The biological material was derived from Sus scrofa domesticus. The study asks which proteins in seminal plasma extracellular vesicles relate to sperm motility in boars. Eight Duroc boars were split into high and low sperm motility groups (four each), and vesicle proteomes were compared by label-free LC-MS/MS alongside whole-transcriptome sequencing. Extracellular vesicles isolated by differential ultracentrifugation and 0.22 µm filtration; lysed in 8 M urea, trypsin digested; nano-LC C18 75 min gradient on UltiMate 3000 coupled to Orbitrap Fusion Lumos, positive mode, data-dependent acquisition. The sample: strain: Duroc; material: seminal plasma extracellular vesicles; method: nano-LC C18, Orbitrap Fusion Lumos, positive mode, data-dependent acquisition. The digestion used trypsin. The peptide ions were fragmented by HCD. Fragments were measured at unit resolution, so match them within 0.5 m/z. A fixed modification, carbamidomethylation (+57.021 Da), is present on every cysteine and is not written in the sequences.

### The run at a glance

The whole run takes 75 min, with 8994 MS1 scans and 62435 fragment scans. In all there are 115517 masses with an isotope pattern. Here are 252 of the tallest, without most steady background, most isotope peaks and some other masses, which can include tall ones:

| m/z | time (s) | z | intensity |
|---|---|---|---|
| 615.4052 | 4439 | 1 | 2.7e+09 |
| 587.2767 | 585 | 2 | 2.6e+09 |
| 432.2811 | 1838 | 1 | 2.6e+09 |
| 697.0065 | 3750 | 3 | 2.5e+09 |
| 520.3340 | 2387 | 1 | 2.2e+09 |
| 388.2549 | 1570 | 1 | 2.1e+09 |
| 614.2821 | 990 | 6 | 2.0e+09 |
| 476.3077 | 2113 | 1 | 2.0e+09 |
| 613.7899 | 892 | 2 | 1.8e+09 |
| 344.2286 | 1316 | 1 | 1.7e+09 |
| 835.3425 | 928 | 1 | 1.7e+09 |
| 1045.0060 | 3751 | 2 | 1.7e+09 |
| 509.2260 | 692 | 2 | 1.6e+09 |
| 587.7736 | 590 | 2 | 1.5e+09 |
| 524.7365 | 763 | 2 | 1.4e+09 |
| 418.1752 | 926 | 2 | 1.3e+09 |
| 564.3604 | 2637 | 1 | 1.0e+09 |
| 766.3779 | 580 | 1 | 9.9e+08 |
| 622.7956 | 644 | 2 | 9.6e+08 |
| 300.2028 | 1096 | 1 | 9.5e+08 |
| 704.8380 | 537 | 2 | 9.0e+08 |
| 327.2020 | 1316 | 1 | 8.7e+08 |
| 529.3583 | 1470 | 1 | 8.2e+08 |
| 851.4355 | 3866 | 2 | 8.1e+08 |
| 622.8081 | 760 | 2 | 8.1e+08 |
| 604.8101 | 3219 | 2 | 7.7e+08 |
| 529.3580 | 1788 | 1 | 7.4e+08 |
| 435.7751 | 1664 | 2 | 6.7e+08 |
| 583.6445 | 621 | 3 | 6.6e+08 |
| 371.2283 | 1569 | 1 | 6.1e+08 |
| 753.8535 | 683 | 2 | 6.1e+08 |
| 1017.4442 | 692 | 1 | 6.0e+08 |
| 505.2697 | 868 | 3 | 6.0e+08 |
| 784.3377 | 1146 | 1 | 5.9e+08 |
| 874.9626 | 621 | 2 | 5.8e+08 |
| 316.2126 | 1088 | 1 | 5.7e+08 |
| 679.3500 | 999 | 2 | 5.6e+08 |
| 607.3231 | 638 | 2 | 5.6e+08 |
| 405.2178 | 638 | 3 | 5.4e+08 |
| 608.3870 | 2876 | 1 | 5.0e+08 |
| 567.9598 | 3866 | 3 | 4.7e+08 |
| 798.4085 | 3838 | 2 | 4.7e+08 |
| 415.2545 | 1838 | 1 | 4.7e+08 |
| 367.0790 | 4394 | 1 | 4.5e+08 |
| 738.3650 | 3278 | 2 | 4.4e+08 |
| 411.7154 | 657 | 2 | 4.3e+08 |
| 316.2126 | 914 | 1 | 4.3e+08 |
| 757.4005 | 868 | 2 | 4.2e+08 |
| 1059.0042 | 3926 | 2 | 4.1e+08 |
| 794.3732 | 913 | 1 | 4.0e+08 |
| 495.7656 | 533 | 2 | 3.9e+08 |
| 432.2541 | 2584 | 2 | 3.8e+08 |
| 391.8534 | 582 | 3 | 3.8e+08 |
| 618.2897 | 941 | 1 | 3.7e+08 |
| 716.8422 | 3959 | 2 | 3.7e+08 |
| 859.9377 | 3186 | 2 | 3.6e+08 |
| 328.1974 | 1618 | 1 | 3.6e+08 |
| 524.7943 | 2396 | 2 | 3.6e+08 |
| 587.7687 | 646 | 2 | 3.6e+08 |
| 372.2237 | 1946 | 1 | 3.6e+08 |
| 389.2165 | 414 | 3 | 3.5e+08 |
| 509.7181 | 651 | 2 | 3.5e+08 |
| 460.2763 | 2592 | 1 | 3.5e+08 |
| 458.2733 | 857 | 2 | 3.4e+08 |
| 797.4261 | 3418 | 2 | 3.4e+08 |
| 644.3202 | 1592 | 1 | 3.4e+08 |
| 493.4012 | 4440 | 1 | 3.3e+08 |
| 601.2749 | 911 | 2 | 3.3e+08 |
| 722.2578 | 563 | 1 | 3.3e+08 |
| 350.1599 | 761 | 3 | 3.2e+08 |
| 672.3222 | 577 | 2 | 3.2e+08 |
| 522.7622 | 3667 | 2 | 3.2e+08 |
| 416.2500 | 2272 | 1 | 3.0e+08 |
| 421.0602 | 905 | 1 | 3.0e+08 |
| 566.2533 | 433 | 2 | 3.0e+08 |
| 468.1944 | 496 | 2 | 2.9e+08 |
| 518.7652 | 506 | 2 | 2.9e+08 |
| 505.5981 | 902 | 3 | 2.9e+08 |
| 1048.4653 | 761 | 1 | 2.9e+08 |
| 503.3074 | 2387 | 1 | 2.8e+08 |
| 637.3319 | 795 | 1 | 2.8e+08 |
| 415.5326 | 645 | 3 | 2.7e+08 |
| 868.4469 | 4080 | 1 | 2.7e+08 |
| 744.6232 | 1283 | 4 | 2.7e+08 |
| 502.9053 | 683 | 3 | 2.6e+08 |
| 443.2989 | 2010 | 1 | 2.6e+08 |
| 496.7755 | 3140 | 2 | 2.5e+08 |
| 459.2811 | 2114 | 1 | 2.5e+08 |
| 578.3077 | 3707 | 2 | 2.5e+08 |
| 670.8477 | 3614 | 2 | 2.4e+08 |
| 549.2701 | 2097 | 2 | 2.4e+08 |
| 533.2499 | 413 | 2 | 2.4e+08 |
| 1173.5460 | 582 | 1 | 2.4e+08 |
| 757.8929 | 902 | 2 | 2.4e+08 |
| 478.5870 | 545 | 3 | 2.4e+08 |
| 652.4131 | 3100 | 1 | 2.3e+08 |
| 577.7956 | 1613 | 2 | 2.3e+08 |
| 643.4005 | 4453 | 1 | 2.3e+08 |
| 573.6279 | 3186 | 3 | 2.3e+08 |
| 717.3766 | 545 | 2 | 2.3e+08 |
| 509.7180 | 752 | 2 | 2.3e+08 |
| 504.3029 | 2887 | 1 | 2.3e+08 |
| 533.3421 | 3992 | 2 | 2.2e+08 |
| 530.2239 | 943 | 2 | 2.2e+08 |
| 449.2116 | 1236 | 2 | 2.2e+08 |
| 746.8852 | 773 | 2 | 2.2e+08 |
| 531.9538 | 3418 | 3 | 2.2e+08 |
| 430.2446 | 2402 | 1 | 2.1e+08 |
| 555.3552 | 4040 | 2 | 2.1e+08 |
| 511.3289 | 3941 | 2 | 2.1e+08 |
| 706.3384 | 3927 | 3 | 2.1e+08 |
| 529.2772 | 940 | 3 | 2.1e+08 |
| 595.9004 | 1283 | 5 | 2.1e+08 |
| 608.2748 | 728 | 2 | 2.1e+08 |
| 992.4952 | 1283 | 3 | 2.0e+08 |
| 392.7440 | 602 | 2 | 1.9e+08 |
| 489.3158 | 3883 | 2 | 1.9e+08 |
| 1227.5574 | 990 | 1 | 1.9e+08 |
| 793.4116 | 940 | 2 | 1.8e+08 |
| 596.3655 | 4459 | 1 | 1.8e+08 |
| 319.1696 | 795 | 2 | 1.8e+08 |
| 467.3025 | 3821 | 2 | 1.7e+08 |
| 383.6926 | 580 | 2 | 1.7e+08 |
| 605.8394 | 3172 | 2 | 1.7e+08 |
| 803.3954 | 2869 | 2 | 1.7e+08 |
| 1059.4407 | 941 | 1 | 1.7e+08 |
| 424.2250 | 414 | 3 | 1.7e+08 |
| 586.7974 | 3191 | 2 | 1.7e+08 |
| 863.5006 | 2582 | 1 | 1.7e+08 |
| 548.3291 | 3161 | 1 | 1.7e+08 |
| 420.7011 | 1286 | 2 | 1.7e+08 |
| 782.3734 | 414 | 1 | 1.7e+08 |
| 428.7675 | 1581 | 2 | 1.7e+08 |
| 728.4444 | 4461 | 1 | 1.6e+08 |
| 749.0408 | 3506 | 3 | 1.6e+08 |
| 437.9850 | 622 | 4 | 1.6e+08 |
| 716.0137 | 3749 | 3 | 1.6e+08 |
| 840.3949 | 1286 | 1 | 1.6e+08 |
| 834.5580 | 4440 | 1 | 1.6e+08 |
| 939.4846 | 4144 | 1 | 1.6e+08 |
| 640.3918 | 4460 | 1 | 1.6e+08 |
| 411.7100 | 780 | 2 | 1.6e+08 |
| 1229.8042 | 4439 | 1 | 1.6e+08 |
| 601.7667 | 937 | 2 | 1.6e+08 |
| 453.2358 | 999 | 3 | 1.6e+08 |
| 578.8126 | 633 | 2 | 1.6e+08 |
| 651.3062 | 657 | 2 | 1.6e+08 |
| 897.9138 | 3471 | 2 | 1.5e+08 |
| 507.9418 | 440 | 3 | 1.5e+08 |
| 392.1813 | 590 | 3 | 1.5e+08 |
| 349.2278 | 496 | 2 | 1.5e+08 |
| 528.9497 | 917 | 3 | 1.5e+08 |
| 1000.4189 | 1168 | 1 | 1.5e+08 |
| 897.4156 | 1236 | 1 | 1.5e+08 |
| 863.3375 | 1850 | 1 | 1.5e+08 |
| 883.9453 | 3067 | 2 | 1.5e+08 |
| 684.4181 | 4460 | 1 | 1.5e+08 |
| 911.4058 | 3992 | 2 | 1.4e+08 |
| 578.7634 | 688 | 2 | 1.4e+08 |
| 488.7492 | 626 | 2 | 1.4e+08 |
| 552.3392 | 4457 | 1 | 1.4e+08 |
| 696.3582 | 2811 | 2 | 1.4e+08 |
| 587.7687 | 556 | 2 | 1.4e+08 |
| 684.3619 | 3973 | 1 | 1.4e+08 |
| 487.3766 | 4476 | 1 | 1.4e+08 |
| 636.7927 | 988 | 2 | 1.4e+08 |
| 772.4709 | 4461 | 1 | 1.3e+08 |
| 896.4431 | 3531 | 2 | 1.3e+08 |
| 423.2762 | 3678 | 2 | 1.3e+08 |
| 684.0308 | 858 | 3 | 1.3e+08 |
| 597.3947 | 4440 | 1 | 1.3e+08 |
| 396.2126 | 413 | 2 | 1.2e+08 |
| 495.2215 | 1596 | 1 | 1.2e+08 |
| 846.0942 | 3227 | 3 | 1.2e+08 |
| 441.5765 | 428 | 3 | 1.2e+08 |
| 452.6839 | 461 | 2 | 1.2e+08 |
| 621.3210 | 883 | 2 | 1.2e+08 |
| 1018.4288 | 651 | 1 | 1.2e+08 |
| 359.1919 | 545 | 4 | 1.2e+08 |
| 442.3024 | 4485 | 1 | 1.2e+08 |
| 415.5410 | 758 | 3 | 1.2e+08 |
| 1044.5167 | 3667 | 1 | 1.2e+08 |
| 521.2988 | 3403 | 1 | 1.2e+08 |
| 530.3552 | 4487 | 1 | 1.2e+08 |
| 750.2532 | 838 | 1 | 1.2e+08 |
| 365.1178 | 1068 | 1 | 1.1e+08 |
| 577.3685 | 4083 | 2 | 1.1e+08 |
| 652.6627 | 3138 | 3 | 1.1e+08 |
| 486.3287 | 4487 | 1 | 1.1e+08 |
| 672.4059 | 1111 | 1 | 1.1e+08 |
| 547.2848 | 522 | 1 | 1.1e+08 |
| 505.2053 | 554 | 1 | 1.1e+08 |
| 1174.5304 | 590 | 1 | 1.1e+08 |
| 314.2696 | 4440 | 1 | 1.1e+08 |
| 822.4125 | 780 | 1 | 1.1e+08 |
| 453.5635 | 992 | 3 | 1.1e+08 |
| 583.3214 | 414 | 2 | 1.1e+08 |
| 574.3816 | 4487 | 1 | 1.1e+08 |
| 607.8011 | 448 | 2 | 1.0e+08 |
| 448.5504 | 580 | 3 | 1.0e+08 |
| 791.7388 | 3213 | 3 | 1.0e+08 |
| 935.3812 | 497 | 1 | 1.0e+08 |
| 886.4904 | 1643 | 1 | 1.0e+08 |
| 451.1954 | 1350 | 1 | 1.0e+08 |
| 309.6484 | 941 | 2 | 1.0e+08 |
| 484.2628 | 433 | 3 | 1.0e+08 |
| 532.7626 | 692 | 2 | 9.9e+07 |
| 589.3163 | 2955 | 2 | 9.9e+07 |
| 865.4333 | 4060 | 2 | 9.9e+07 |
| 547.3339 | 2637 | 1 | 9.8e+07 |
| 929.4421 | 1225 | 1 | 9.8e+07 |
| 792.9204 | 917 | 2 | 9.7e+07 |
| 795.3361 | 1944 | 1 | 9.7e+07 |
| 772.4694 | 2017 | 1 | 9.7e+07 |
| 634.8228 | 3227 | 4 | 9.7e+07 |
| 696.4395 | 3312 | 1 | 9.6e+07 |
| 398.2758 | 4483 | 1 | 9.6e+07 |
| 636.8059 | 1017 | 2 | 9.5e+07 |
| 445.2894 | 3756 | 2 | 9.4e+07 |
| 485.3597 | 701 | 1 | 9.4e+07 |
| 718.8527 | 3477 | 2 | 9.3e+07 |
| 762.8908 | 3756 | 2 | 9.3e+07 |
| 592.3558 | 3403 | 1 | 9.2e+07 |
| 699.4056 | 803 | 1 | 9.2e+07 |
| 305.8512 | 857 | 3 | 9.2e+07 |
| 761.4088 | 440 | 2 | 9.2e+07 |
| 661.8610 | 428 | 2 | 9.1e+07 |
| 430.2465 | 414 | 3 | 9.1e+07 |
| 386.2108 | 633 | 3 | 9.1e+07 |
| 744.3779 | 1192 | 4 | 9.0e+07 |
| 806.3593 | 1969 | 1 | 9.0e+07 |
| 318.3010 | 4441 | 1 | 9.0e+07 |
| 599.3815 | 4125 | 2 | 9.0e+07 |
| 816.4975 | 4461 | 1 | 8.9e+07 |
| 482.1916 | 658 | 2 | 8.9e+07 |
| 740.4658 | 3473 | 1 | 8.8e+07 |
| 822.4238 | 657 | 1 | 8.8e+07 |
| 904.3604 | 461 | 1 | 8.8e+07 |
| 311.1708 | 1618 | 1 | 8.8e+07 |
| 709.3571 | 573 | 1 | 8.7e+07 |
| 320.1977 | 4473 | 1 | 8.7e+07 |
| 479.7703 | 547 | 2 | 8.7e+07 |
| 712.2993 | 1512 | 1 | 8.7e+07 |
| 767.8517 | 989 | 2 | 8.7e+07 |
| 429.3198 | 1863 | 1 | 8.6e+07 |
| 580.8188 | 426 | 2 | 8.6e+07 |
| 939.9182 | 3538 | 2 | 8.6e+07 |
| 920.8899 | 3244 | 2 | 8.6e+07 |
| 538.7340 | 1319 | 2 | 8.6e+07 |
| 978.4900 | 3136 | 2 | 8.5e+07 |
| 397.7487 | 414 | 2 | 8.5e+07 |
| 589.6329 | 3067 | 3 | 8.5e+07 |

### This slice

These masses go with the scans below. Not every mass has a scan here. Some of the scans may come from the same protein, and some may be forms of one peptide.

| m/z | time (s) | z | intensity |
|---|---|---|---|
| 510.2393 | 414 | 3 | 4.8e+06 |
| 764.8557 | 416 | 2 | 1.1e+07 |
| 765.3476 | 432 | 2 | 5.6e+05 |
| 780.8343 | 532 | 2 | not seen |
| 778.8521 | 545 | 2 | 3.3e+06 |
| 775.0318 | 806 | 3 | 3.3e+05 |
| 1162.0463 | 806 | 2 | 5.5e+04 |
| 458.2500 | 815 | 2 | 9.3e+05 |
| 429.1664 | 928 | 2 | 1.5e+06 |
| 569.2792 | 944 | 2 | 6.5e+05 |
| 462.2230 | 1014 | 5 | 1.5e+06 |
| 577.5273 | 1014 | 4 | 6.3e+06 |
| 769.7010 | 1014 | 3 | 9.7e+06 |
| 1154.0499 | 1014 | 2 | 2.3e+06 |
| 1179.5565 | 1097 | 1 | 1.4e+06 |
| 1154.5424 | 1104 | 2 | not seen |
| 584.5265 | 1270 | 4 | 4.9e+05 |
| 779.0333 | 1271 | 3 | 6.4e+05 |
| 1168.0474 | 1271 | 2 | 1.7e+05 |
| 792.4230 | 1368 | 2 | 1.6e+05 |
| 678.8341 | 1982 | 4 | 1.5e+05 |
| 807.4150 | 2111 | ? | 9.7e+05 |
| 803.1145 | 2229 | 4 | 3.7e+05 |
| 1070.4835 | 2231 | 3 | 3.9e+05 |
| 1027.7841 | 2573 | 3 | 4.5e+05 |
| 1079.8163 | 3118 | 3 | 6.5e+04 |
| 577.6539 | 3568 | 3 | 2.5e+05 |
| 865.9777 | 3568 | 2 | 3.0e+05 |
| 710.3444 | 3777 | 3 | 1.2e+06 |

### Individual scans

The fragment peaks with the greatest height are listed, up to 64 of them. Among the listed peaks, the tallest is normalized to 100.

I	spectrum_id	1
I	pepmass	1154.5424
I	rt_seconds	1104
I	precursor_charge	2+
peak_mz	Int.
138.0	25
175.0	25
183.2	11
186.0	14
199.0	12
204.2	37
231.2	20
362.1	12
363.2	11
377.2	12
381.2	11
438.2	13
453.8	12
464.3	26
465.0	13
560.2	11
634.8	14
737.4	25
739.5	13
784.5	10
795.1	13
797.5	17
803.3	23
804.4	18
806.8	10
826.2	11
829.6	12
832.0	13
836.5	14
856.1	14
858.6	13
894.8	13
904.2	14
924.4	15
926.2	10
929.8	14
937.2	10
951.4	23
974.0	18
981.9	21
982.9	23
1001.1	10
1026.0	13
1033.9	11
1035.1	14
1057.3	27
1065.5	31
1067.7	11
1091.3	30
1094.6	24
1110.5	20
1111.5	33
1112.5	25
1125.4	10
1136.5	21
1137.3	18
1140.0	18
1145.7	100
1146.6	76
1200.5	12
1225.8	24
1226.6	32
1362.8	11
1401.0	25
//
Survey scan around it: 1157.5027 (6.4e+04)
Candidate: SGNLSEDDKHN[+0.9840]NAKYAVSMAR
Reliability: 45%
Not ruled out: SGNLSEDDKHNN[+0.9840]AKYAVSMAR, 20%
Protein: Plastin-3 (PLS3, A0A4X1V9E1), if the peptide is right
Matched peaks under the best match:
175.0,y1
231.2,a3
377.2,y3
464.3,y4
560.2,a6
797.5,y7
803.3,y14²⁺
1065.5,b10-H2O
1067.7,b20²⁺
1110.5,y10
1111.5,y20²⁺
1145.7,parent-H2O²⁺
1225.8,y11
1362.8,y12

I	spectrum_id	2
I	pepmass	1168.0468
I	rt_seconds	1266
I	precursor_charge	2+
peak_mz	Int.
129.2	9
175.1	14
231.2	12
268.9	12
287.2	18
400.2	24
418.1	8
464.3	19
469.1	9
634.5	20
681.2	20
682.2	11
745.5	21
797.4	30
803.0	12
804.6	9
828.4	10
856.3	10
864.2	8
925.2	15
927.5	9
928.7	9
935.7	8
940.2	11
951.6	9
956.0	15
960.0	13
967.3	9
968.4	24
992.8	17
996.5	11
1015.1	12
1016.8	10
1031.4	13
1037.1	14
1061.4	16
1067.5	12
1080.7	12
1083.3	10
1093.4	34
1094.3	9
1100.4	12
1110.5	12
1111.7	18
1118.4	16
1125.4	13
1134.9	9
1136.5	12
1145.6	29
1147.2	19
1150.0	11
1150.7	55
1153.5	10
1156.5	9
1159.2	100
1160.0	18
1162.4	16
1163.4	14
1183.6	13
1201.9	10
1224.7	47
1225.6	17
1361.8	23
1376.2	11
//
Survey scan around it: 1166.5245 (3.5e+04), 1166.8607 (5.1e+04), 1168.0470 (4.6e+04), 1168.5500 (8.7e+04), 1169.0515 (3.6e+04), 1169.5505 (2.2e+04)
Candidate: [+27.9949]-SGNLSEDDKHNNAKYAVSMAR
Reliability: 80%
Not ruled out: S[+27.9949]GNLSEDDKHNNAKYAVSMAR, 5%
Protein: Plastin-3 (PLS3, A0A4X1V9E1)
Matched peaks under the best match:
175.1,y1
287.2,b3
400.2,b4
464.3,y4
634.5,y6
745.5,y13²⁺
797.4,y7
803.0,y14²⁺
828.4,b8-H2O
925.2,y16²⁺
996.5,y9
1093.4,b10-H2O
1094.3,b10-H2O M+1
1159.2,parent-H2O²⁺
1224.7,y11
1361.8,y12

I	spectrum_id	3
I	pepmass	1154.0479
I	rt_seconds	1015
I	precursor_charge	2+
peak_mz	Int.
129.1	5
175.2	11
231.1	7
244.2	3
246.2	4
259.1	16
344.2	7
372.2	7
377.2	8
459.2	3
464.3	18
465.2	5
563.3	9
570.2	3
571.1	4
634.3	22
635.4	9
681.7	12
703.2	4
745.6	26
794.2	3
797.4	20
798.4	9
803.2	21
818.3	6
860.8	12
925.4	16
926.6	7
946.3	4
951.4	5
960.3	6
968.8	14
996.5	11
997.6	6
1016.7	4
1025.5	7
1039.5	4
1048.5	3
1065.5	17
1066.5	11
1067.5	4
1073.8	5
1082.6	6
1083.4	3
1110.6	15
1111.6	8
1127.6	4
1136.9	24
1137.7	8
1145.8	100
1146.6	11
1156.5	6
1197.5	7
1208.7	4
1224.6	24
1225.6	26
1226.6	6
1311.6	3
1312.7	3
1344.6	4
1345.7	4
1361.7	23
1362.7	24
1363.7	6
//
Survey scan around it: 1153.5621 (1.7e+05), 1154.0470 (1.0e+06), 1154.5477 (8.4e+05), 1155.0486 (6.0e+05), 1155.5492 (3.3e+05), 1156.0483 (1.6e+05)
Candidate: SGNLSEDDKHNNAKYAVSMAR
Reliability: 99%
Not ruled out: none close
Protein: Plastin-3 (PLS3, A0A4X1V9E1)
Matched peaks:
175.2,y1
231.1,a3
246.2,y2
259.1,b3
344.2,a4
372.2,b4
377.2,y3
459.2,b5
464.3,y4
465.2,y4 M+1
563.3,y5
570.2,b6-H2O
571.1,b6-NH3
634.3,y6
635.4,y6 M+1
681.7,y12²⁺
703.2,b7
745.6,y13²⁺
797.4,y7
798.4,y7 M+1
803.2,y14²⁺
818.3,b8
925.4,y8
926.6,y8 M+1
946.3,b9
968.8,y17²⁺
996.5,y9
997.6,y9 M+1
1065.5,b10-H2O
1066.5,b10-H2O M+1
1083.4,b10
1110.6,y10
1111.6,y10 M+1
1197.5,b11
1224.6,y11
1311.6,b12
1344.6,y12-NH3
1345.7,y12-NH3 M+1
1361.7,y12
1362.7,y12 M+1

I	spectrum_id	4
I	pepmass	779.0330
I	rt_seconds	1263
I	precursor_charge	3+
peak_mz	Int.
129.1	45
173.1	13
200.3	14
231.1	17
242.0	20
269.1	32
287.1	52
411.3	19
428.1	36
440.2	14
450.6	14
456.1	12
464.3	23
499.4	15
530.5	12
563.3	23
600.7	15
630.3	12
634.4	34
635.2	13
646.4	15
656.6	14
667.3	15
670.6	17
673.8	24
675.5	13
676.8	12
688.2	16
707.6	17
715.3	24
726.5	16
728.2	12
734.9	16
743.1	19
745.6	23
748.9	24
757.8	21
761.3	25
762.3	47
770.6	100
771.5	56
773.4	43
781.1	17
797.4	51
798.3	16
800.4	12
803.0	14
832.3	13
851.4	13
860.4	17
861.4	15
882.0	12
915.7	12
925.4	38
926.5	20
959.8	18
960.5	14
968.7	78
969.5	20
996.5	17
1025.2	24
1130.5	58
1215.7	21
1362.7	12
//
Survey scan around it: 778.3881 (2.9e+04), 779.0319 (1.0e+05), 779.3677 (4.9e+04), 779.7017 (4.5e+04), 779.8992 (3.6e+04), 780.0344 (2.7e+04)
Against scan 3, the neutral mass is about 28.00 Da heavier. Recurring here: that scan's y5, y6, y7, y8, y9, y13²⁺, y14²⁺ and y17²⁺. Shifted by that mass: that scan's b3 to 287.1.
Candidate: [+27.9949]-SGNLSEDDKHNNAKYAVSMAR
Reliability: 60%
Not ruled out: S[+27.9949]GNLSEDDKHNNAKYAVSMAR, 25%
Protein: Plastin-3 (PLS3, A0A4X1V9E1)
Matched peaks under the best match:
173.1,b2
269.1,b3-H2O
287.1,b3
464.3,y4
563.3,y5
634.4,y6
635.2,y6 M+1
670.6,b12²⁺
745.6,y13²⁺
773.4,parent-H2O³⁺
797.4,y7
798.3,y7 M+1
803.0,y14²⁺
851.4,b15²⁺ or y15-H2O²⁺
860.4,y15²⁺
925.4,y8
926.5,y8 M+1
968.7,y17²⁺
996.5,y9
1025.2,y18²⁺

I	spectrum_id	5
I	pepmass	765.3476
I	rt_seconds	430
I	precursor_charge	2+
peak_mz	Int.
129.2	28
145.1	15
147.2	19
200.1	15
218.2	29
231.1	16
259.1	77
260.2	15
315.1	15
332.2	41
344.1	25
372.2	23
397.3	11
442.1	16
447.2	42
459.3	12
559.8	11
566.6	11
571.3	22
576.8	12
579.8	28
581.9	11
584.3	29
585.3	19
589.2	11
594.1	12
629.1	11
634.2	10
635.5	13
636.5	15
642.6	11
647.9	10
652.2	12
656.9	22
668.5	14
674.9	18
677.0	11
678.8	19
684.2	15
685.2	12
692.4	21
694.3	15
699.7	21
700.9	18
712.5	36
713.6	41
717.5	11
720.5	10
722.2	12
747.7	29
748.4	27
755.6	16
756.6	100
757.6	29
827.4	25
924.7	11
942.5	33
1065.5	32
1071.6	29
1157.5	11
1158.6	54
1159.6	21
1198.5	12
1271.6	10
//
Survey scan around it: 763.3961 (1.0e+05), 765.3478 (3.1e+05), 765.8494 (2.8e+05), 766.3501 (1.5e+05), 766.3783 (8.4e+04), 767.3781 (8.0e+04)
Against scan 3, the neutral mass is about 777.40 Da lighter. Recurring here: scan 3's b3, b4 and b5. Shifted by that mass, divided by the ion's charge: scan 3's y11 to 447.2 (y4 here), y12 to 584.3 (y5 here), y17²⁺ to 579.8 (y10²⁺ here).
Candidate: SGNLSEDDKHN[+0.9840]NAK
Reliability: 98%
Not ruled out: none close
Protein: Plastin-3 (PLS3, A0A4X1V9E1)
Matched peaks:
129.2,y1-H2O
145.1,b2
147.2,y1
200.1,y2-H2O
218.2,y2
231.1,a3
259.1,b3
332.2,y3
344.1,a4
372.2,b4
447.2,y4
459.3,b5
571.3,b6-NH3
579.8,y10²⁺
584.3,y5
636.5,y11²⁺
692.4,b13²⁺
712.5,y6
756.6,parent-H2O²⁺
827.4,y7
942.5,y8
1065.5,b10-H2O
1071.6,y9
1158.6,y10
1159.6,y10 M+1
1198.5,b11
1271.6,y11

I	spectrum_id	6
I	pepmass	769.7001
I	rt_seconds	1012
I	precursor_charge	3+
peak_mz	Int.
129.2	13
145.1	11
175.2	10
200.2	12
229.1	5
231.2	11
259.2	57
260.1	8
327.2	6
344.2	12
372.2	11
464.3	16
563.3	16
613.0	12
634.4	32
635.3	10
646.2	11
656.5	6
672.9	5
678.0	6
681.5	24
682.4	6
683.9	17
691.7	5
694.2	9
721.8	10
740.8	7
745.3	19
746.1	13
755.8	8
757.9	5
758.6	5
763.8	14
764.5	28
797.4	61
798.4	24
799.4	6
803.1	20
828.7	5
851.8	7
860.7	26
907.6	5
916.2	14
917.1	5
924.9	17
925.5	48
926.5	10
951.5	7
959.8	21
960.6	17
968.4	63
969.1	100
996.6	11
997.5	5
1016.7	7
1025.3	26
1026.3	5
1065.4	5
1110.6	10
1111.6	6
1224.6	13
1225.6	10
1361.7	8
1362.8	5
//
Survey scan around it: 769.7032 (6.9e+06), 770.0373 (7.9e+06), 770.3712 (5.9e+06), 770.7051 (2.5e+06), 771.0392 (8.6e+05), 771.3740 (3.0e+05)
Same neutral mass as scan 3, in a different charge state and at about the same time. Recurring here: scan 3's y8, y9, y11, y12, y12²⁺, y13²⁺, y14²⁺ and y17²⁺.
Candidate: SGNLSEDDKHNNAKYAVSMAR
Reliability: 99%
Not ruled out: none close
Protein: Plastin-3 (PLS3, A0A4X1V9E1)
Matched peaks:
145.1,b2
175.2,y1
229.1,y2-NH3
231.2,a3
259.2,b3
344.2,a4
372.2,b4
464.3,y4
563.3,y5
613.0,y11²⁺
634.4,y6
635.3,y6 M+1
646.2,y17³⁺
656.5,b12²⁺
681.5,y12²⁺
691.7,b13²⁺
721.8,y19³⁺
740.8,y20³⁺
745.3,y13²⁺
755.8,b14²⁺
763.8,parent-H2O³⁺
797.4,y7
798.4,y7 M+1
803.1,y14²⁺
860.7,y15²⁺
907.6,y8-H2O
924.9,y16²⁺
925.5,y8
926.5,y8 M+1
968.4,y17²⁺
996.6,y9
997.5,y9 M+1
1025.3,y18²⁺
1065.4,b10-H2O
1110.6,y10 or y20²⁺
1224.6,y11
1225.6,y11 M+1
1361.7,y12
1362.8,y12 M+1

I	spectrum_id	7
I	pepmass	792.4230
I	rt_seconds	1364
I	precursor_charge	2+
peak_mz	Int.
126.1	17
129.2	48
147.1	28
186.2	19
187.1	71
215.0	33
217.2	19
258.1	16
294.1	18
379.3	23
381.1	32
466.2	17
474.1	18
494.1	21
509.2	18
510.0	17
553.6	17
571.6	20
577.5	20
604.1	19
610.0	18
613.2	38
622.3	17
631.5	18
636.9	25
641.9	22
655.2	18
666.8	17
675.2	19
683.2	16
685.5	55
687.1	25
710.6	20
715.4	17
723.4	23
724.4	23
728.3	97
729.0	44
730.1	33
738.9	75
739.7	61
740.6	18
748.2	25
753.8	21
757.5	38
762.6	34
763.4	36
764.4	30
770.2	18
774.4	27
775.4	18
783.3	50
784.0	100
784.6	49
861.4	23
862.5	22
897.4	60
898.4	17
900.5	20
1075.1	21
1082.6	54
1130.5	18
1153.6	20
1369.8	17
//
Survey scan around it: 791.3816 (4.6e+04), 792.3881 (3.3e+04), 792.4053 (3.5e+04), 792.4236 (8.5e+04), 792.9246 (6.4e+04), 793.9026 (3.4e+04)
Candidate: TLSEAGKSTSIQSFK
Reliability: 99%
Not ruled out: none close
Protein: Plastin-3 (PLS3, A0A4X1V9E1)
Matched peaks:
129.2,y1-H2O
147.1,y1
187.1,a2
215.0,b2
294.1,y2
381.1,y3
474.1,a5
509.2,y4
577.5,y11²⁺
622.3,y5
641.9,y12²⁺
685.5,y13²⁺
687.1,b7
774.4,b8
775.4,b8 M+1
783.3,parent-H2O²⁺
897.4,y8
898.4,y8 M+1
1082.6,y10
1153.6,y11
1369.8,y13

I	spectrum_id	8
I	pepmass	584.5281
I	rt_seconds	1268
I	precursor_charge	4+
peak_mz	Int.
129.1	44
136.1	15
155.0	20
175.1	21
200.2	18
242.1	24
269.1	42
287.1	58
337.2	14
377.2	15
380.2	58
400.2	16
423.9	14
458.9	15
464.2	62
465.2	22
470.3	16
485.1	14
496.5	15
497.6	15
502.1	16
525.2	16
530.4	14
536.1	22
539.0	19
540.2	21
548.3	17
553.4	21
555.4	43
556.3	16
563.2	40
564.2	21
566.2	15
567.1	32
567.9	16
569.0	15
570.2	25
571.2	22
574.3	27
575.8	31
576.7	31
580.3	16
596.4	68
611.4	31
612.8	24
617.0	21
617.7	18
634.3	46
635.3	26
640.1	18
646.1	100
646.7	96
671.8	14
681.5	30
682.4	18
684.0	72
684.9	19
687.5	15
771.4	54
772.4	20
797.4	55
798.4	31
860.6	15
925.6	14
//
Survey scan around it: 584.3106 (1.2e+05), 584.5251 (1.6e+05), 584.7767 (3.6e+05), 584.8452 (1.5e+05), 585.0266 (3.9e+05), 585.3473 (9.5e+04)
Compared with scan 3, the neutral mass is about 28.00 Da heavier. Recurring here: that scan's y1, y3, y4, y5, y6, y7 and y12²⁺. Moved by the same mass: that scan's b3 to 287.1, b4 to 400.2.
Candidate: [+27.9949]-SGNLSEDDKHNNAKYAVSMAR
Reliability: 80%
Not ruled out: S[+27.9949]GNLSEDDKHNNAKYAVSMAR, 5%
Protein: Plastin-3 (PLS3, A0A4X1V9E1)
Matched peaks under the best match:
136.1,immonium Y
155.0,b2-H2O
175.1,y1
269.1,b3-H2O
287.1,b3
377.2,y3
400.2,b4
464.2,y4
465.2,y4 M+1
563.2,y5
580.3,parent-H2O⁴⁺
612.8,y11²⁺
634.3,y6
646.1,y17³⁺
681.5,y12²⁺
684.0,y18³⁺
797.4,y7
798.4,y7 M+1
860.6,y15²⁺

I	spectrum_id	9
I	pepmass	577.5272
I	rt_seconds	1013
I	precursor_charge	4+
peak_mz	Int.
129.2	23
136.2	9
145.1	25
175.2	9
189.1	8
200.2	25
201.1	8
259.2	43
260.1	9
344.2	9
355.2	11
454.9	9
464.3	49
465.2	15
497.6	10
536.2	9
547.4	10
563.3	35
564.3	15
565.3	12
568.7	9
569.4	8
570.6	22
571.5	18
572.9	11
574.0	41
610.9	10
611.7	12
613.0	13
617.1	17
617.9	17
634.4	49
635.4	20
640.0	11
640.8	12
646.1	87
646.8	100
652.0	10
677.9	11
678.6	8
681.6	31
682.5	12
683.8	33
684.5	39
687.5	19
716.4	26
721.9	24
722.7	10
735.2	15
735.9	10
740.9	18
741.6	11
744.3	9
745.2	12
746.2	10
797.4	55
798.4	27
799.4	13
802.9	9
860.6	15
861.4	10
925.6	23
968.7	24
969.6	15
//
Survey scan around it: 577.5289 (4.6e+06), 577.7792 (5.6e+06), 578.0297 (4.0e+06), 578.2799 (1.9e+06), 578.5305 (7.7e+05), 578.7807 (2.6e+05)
Same neutral mass as scan 6, in a different charge state and at about the same time. Recurring here: scan 6's y7, y8, y11²⁺, y12²⁺, y14²⁺, y15²⁺, y17²⁺ and y17³⁺.
Candidate: SGNLSEDDKHNNAKYAVSMAR
Reliability: 99%
Not ruled out: none close
Protein: Plastin-3 (PLS3, A0A4X1V9E1)
Matched peaks:
136.2,immonium Y
145.1,b2
175.2,y1
189.1,y3²⁺
259.2,b3
344.2,a4
355.2,b4-NH3
464.3,y4
465.2,y4 M+1
563.3,y5
564.3,y5 M+1
574.0,y15³⁺
613.0,y11²⁺
634.4,y6
635.4,y6 M+1
646.1,y17³⁺
681.6,y12²⁺
683.8,y18³⁺
797.4,y7
798.4,y7 M+1
802.9,y14²⁺
860.6,y15²⁺
925.6,y8
968.7,y17²⁺

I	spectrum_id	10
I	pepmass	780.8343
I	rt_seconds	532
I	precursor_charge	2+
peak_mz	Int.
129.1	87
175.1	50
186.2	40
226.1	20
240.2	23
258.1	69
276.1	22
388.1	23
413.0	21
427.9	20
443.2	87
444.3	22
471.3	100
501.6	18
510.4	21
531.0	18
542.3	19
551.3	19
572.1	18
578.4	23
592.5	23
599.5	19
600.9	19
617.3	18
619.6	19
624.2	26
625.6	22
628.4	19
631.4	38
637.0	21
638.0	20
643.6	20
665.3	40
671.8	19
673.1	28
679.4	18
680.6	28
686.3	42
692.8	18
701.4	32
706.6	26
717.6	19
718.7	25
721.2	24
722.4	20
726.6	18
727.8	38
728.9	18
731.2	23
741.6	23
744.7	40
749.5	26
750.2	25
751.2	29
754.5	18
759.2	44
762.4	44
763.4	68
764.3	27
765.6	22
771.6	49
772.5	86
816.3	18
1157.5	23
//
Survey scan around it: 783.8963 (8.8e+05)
Candidate: unidentified

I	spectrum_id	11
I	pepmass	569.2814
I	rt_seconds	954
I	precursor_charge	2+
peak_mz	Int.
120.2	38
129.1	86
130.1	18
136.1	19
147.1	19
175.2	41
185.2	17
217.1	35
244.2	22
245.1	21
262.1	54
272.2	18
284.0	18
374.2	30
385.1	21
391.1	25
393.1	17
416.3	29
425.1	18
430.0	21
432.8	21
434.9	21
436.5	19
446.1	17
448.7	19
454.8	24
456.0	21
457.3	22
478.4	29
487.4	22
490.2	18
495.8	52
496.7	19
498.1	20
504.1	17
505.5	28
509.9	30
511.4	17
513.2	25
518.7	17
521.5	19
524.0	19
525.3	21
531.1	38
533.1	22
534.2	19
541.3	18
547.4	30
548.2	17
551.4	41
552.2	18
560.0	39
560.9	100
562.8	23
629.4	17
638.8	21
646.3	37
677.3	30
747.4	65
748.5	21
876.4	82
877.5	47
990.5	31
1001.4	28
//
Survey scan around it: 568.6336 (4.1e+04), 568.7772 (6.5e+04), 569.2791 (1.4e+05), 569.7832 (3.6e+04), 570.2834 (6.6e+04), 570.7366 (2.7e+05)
Candidate: FNETDDLKR
Reliability: 99%
Not ruled out: none close
Protein: Plastin-3 (PLS3, A0A4X1V9E1)
Matched peaks:
175.2,y1
244.2,b2-H2O
262.1,b2
374.2,y6²⁺ or b3-NH3
391.1,b3
416.3,y3
495.8,y8²⁺
513.2,y4-H2O
531.1,y4
560.0,parent-H2O²⁺
646.3,y5
747.4,y6
748.5,y6 M+1
876.4,y7
877.5,y7 M+1
990.5,y8

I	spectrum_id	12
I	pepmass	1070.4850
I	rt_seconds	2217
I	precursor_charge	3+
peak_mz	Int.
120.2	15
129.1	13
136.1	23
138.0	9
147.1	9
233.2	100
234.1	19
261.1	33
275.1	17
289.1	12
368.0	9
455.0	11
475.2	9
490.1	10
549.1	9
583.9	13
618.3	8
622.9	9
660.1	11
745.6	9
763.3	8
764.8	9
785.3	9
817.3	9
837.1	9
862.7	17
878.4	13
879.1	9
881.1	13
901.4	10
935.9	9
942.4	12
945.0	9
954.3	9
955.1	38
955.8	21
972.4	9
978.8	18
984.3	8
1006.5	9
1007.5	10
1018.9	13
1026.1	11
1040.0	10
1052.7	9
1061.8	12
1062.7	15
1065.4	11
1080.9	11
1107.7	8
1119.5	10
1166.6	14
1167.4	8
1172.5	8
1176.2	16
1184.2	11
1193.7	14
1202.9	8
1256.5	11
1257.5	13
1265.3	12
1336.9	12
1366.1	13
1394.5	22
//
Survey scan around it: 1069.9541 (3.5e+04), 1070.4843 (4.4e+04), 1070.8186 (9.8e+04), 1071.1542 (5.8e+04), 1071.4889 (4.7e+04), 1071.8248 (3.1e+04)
Candidate: FIYGGCQGNNNNFQSENVCKDICSQKK
Reliability: 99%
Not ruled out: none close
Protein: BPTI/Kunitz inhibitor domain-containing protein (A0A8D0XGH9)
Matched peaks:
129.1,y1-H2O
136.1,immonium Y
138.0,y2²⁺
147.1,y1
233.2,a2
261.1,b2
275.1,y2
490.1,y4
583.9,y9²⁺
618.3,y15-H2O³⁺
763.3,y6
862.7,y14²⁺
878.4,y7
935.9,y15²⁺
1006.5,y8
1166.6,y9 or b20²⁺
1256.5,y21²⁺
1336.9,y22²⁺

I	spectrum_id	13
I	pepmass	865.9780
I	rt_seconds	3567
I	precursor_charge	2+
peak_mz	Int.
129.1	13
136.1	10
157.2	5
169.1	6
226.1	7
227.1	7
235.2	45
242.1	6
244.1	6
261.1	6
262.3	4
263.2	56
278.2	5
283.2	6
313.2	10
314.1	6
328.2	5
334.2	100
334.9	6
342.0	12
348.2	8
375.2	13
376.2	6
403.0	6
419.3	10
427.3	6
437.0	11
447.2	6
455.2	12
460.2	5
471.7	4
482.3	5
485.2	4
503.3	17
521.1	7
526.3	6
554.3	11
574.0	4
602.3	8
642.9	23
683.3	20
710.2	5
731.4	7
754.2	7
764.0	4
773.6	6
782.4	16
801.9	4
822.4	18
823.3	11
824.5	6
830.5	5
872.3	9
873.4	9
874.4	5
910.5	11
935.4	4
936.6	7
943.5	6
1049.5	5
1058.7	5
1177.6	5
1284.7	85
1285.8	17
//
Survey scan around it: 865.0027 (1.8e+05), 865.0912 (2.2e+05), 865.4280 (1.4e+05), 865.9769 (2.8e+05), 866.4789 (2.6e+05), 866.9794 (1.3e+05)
Candidate: VYALPEDLVEVKPKM
Reliability: 99%
Not ruled out: none close
Protein: Plastin-3 (PLS3, A0A4X1V9E1)
Matched peaks:
136.1,immonium Y
235.2,a2
261.1,y2-NH3
263.2,b2
278.2,y2
334.2,b3
375.2,y3
419.3,a4
447.2,b4
503.3,y4
526.3,b5-H2O
602.3,y5
642.9,y11²⁺
731.4,y6
830.5,y7
873.4,a8
943.5,y8
1058.7,y9
1284.7,y11
1285.8,y11 M+1

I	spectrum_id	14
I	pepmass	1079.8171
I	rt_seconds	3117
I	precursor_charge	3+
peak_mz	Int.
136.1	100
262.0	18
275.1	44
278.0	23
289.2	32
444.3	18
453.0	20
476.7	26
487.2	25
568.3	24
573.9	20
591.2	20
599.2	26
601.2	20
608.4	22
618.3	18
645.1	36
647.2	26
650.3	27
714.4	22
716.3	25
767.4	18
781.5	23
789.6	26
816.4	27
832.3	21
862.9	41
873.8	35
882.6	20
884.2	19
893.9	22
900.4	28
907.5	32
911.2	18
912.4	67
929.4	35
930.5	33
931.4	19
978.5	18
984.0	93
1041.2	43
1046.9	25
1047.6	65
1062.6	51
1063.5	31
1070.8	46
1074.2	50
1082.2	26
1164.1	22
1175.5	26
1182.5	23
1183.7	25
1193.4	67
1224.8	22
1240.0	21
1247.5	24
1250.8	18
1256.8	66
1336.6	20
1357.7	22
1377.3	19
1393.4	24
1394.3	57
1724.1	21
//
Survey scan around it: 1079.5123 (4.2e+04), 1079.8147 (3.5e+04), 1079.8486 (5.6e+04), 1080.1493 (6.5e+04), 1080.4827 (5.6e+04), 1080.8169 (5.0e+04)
Candidate: [+27.9949]-FIYGGCQGNNNNFQSENVCKDICSQKK
Reliability: 25%
Not ruled out: none close
Protein: BPTI/Kunitz inhibitor domain-containing protein (A0A8D0XGH9), if the peptide is right
Matched peaks:
136.1,immonium Y
275.1,y2
289.2,b2
650.3,y5
789.6,y13-H2O²⁺ or y20-H2O³⁺
862.9,y14²⁺
911.2,b8
929.4,y24³⁺ or b16²⁺
984.0,y25³⁺
1074.2,parent-H2O³⁺
1164.1,y19²⁺
1183.7,y20-H2O²⁺
1247.5,y10-H2O or y21-H2O²⁺
1256.8,y21²⁺
1336.6,y22²⁺
1393.4,y24²⁺

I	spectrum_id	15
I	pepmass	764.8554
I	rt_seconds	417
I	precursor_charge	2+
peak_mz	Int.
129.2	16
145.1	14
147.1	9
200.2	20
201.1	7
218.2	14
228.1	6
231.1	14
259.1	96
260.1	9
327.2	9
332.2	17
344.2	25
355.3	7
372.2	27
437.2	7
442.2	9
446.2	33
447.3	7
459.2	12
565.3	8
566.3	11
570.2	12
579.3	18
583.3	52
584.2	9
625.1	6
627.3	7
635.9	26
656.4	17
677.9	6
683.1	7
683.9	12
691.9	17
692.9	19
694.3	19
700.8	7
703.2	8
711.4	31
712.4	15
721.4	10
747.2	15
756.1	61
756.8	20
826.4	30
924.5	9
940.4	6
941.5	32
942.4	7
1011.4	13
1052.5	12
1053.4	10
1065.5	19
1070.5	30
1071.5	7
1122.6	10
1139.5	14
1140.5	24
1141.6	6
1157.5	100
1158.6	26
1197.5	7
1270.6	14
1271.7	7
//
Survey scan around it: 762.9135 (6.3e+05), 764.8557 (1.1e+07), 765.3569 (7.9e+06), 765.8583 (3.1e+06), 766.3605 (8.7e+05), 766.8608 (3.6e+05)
Compared with scan 5, this peptide measures about 0.98 Da lighter. Shared peaks include scan 5's b2, b3, b4, b5, y1, y2, y3 and y10²⁺.
Candidate: SGNLSEDDKHNNAK
Reliability: 99%
Not ruled out: none close
Protein: Plastin-3 (PLS3, A0A4X1V9E1)
Matched peaks:
129.2,y1-H2O
145.1,b2
147.1,y1
200.2,y2-H2O
218.2,y2
231.1,a3
259.1,b3
332.2,y3
344.2,a4
355.3,b4-NH3
372.2,b4
442.2,b5-NH3
446.2,y4
447.3,y4 M+1
459.2,b5
565.3,y5-H2O
566.3,y5-NH3
570.2,b6-H2O
579.3,y10²⁺
583.3,y5
584.2,y5 M+1
635.9,y11²⁺
656.4,b12²⁺
691.9,b13²⁺
692.9,y12²⁺
694.3,y6-NH3
703.2,b7
711.4,y6
712.4,y6 M+1
721.4,y13²⁺
756.1,parent-H2O²⁺
826.4,y7
924.5,y8-NH3
941.5,y8
942.4,y8 M+1
1052.5,y9-H2O
1053.4,y9-H2O M+1
1065.5,b10-H2O
1070.5,y9
1071.5,y9 M+1
1139.5,y10-H2O
1140.5,y10-NH3
1141.6,y10-NH3 M+1
1157.5,y10
1158.6,y10 M+1
1197.5,b11
1270.6,y11
1271.7,y11 M+1

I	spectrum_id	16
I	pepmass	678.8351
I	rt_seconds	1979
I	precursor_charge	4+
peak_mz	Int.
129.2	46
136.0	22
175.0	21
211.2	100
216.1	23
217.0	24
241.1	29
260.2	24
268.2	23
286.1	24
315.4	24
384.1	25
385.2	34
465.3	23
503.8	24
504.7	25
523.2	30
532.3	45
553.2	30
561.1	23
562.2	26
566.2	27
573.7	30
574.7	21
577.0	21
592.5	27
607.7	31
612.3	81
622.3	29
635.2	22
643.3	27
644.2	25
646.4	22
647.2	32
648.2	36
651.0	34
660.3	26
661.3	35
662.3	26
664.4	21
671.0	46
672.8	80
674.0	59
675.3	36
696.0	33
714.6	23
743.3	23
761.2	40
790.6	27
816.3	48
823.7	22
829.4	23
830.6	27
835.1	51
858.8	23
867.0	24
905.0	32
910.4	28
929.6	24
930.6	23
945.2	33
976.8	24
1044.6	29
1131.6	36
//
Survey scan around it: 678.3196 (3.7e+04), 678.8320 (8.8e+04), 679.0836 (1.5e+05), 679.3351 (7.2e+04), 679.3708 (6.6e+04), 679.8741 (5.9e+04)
Candidate: no peptide assigned

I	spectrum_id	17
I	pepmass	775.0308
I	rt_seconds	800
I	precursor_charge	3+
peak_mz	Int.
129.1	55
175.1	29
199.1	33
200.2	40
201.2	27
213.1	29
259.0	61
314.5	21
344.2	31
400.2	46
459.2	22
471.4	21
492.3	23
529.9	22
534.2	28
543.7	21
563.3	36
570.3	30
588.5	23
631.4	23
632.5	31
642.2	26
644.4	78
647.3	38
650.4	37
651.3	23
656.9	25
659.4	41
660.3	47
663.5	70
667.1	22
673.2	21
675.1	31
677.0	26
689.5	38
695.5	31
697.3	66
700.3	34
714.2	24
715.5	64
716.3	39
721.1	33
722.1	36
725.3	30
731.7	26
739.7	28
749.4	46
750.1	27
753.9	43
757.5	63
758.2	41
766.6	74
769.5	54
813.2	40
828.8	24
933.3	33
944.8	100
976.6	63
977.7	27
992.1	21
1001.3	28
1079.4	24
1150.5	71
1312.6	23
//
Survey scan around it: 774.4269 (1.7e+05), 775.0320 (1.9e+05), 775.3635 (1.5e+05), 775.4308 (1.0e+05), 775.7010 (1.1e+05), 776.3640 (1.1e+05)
Relative to scan 3, the neutral mass is about 15.99 Da heavier. Recurring here: that scan's b3, b5 and y1. Shifted by that mass, divided by the ion's charge: scan 3's y6 to 650.4, y7 to 813.2, y12²⁺ to 689.5, y13²⁺ to 753.9, y17²⁺ to 976.6.
Candidate: SGNLSEDDKHNNAKYAVSM[+15.9949]AR
Reliability: 99%
Not ruled out: none close
Protein: Plastin-3 (PLS3, A0A4X1V9E1)
Matched peaks:
175.1,y1
259.0,b3
400.2,b11³⁺
459.2,b5
471.4,y8²⁺
644.4,b18³⁺
650.4,y6
689.5,y12²⁺
753.9,y13²⁺
813.2,y7
828.8,b15-NH3²⁺ or b15-H2O²⁺
933.3,y16²⁺
976.6,y17²⁺

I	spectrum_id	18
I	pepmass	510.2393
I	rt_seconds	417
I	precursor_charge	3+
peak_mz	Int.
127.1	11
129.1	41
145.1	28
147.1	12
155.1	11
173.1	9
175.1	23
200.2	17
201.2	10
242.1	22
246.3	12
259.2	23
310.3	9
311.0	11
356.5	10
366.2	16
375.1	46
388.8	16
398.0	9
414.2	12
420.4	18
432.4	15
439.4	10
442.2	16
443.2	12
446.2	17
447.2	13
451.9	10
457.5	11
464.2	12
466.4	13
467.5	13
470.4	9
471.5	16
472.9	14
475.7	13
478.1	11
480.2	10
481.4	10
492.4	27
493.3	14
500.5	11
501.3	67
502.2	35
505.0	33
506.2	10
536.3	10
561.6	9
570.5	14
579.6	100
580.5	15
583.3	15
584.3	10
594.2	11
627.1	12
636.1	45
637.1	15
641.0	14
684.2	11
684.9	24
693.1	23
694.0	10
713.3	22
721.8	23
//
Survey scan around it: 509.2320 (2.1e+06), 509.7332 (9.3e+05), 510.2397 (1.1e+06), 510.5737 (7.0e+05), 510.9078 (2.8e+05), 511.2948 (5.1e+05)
Same neutral mass as scan 15, at another charge and at about the same time. The peaks in common include that scan's b2, b3, y1, y4, y5, y10²⁺, y11²⁺ and y12²⁺.
Candidate: SGNLSEDDKHNNAK
Reliability: 99%
Not ruled out: none close
Protein: Plastin-3 (PLS3, A0A4X1V9E1)
Matched peaks:
127.1,b2-H2O
129.1,y1-H2O
145.1,b2
147.1,y1
259.2,b3
446.2,y4
471.5,y8²⁺
579.6,y10²⁺
583.3,y5
636.1,y11²⁺
693.1,y12²⁺

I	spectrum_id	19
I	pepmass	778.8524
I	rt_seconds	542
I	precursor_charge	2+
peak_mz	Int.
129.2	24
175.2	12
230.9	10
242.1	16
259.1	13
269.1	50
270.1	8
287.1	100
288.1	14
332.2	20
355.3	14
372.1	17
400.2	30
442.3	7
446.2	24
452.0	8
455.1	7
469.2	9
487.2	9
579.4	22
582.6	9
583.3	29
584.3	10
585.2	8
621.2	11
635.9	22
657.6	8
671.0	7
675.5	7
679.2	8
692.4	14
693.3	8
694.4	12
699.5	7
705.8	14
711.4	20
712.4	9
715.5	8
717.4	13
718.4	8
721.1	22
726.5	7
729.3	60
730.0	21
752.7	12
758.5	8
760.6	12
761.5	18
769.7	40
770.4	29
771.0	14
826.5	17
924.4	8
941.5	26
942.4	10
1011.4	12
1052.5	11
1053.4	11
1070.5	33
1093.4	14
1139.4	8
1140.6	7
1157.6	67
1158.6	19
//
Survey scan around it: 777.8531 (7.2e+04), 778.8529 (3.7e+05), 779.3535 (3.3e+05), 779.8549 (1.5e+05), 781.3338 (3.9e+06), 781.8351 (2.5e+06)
Relative to scan 15, the neutral mass is about 27.99 Da heavier. Shared peaks include that scan's y5, y6, y7, y8, y9, y10, y10²⁺ and y11²⁺. Shifted by that mass: that scan's b3 to 287.1, b4 to 400.2, b5 to 487.2.
Candidate: [+27.9949]-SGNLSEDDKHNNAK
Reliability: 70%
Not ruled out: S[+27.9949]GNLSEDDKHNNAK, 15%
Protein: Plastin-3 (PLS3, A0A4X1V9E1)
Matched peaks under the best match:
129.2,y1-H2O
259.1,a3
269.1,b3-H2O
287.1,b3
332.2,y3
372.1,a4
400.2,b4
446.2,y4
469.2,b5-H2O
487.2,b5
579.4,y10²⁺
583.3,y5
584.3,y5 M+1
635.9,y11²⁺
694.4,y6-NH3
711.4,y6
712.4,y6 M+1
769.7,parent-H2O²⁺
826.5,y7
924.4,y8-NH3
941.5,y8
942.4,y8 M+1
1052.5,y9-H2O
1070.5,y9
1093.4,b10-H2O
1157.6,y10
1158.6,y10 M+1

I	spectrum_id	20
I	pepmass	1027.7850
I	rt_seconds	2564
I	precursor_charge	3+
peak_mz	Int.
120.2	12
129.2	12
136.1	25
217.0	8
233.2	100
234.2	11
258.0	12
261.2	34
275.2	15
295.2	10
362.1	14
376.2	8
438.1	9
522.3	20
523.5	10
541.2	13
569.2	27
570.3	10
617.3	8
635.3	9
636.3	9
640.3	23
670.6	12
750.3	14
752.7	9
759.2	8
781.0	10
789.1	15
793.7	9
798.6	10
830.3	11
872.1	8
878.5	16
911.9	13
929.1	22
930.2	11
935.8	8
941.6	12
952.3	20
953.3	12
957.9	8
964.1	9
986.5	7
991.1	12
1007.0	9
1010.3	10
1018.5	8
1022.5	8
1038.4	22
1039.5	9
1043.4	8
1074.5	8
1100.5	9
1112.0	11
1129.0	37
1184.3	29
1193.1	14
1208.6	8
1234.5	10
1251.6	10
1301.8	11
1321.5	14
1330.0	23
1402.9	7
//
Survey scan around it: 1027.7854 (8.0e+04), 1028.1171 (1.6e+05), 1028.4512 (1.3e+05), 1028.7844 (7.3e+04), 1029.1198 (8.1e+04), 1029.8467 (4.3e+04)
Relative to scan 12, the neutral mass is about 128.10 Da lighter. Recurring here: scan 12's b2. Shifted by that mass, divided by the ion's charge: that scan's y4 to 362.1 (y3 here), y6 to 635.3 (y5 here), y7 to 750.3 (y6 here), y8 to 878.5 (y7 here), y14²⁺ to 798.6 (y13²⁺ here).
Candidate: FIYGGCQGNNNNFQSENVCKDICSQK
Reliability: 99%
Not ruled out: none close
Protein: BPTI/Kunitz inhibitor domain-containing protein (A0A8D0XGH9)
Matched peaks:
136.1,immonium Y
233.2,a2
261.2,b2
275.2,y2
362.1,y3
522.3,y4
617.3,y5-H2O
635.3,y5
750.3,y6
798.6,y13²⁺
872.1,y14²⁺
878.5,y7
929.1,y15²⁺
964.1,b17-H2O²⁺
1022.5,b18²⁺
1038.4,y8
1039.5,y8 M+1
1043.4,y17²⁺
1129.0,y19²⁺
1208.6,b11-NH3
1251.6,y10
1321.5,b12-H2O
1330.0,y23²⁺
1402.9,y24-NH3²⁺

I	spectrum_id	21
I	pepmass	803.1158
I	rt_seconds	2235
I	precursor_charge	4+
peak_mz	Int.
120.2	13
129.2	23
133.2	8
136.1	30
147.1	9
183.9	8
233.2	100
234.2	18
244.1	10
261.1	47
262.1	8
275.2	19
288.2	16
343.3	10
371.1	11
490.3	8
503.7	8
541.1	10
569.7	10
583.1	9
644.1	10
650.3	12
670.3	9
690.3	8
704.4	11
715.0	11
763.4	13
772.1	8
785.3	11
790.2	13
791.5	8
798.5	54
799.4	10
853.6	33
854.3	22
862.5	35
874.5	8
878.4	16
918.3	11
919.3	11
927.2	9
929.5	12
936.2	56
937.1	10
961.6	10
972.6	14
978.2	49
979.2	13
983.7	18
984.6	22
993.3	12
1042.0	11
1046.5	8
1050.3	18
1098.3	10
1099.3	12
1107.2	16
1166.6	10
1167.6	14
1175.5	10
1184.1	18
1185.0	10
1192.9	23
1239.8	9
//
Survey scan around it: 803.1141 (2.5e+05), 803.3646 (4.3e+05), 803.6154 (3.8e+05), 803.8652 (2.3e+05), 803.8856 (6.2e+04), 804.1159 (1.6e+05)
Same neutral mass as scan 12, at another charge and at about the same time. The peaks in common include scan 12's b2, y1, y2, y4, y6, y7, y14²⁺ and y15²⁺.
Candidate: FIYGGCQGNNNNFQSENVCKDICSQKK
Reliability: 99%
Not ruled out: none close
Protein: BPTI/Kunitz inhibitor domain-containing protein (A0A8D0XGH9)
Matched peaks:
136.1,immonium Y
147.1,y1
233.2,a2
261.1,b2
275.2,y2
490.3,y4
650.3,y5
670.3,a6 or b12²⁺
690.3,y11²⁺
763.4,y6
798.5,y13²⁺
853.6,y14-H2O²⁺
862.5,y14²⁺
878.4,y7
929.5,y24³⁺
936.2,y15²⁺
993.3,y16²⁺
1050.3,y17²⁺
1107.2,y18²⁺
1166.6,y9
1192.9,y20²⁺

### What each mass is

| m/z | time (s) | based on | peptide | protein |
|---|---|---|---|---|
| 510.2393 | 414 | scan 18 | SGNLSEDDKHNNAK | PLS3 |
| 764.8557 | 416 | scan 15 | SGNLSEDDKHNNAK | PLS3 |
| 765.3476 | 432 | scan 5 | SGNLSEDDKHN[+0.9840]NAK | PLS3 |
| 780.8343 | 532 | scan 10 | unlabelled | - |
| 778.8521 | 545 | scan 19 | [+27.9949]-SGNLSEDDKHNNAK (site uncertain) | PLS3 |
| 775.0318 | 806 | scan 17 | SGNLSEDDKHNNAKYAVSM[+15.9949]AR | PLS3 |
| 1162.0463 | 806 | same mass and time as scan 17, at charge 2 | SGNLSEDDKHNNAKYAVSM[+15.9949]AR | PLS3 |
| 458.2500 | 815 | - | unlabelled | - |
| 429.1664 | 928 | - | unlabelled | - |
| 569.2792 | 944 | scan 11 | FNETDDLKR | PLS3 |
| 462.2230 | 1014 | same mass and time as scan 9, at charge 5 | SGNLSEDDKHNNAKYAVSMAR | PLS3 |
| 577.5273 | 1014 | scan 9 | SGNLSEDDKHNNAKYAVSMAR | PLS3 |
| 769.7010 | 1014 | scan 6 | SGNLSEDDKHNNAKYAVSMAR | PLS3 |
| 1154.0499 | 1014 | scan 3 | SGNLSEDDKHNNAKYAVSMAR | PLS3 |
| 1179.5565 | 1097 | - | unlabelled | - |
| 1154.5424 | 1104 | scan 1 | SGNLSEDDKHN[+0.9840]NAKYAVSMAR (only a guess) | PLS3, if the peptide is right |
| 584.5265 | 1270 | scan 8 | [+27.9949]-SGNLSEDDKHNNAKYAVSMAR (site uncertain) | PLS3 |
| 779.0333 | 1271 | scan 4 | [+27.9949]-SGNLSEDDKHNNAKYAVSMAR (site uncertain) | PLS3 |
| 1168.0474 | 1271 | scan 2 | [+27.9949]-SGNLSEDDKHNNAKYAVSMAR (site uncertain) | PLS3 |
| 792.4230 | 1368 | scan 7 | TLSEAGKSTSIQSFK | PLS3 |
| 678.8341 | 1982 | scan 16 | unlabelled | - |
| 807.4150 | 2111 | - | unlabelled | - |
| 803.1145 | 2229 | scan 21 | FIYGGCQGNNNNFQSENVCKDICSQKK | BPTI/Kunitz inhibitor domain-containing protein (A0A8D0XGH9) |
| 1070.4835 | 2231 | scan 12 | FIYGGCQGNNNNFQSENVCKDICSQKK | BPTI/Kunitz inhibitor domain-containing protein (A0A8D0XGH9) |
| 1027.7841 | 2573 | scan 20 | FIYGGCQGNNNNFQSENVCKDICSQK | BPTI/Kunitz inhibitor domain-containing protein (A0A8D0XGH9) |
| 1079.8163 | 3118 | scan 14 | [+27.9949]-FIYGGCQGNNNNFQSENVCKDICSQKK (only a guess) | BPTI/Kunitz inhibitor domain-containing protein (A0A8D0XGH9), if the peptide is right |
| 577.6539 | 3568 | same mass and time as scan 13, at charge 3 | VYALPEDLVEVKPKM | PLS3 |
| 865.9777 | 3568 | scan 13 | VYALPEDLVEVKPKM | PLS3 |
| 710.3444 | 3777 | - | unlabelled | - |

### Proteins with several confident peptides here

- Scans 2, 3, 4, 5, 6, 7, 8, 9, 11, 13, 15, 17, 18 and 19: 5 peptides of Plastin-3 (PLS3, A0A4X1V9E1). These scans cover residues 337-345, 540-554, 583-603 and 609-623 of its 639 residues. Scan 1 may belong here too.
- Scans 12, 20 and 21: 2 peptides of BPTI/Kunitz inhibitor domain-containing protein (A0A8D0XGH9). These scans cover residues 143-169 of its 175 residues. Scan 14 may belong here too.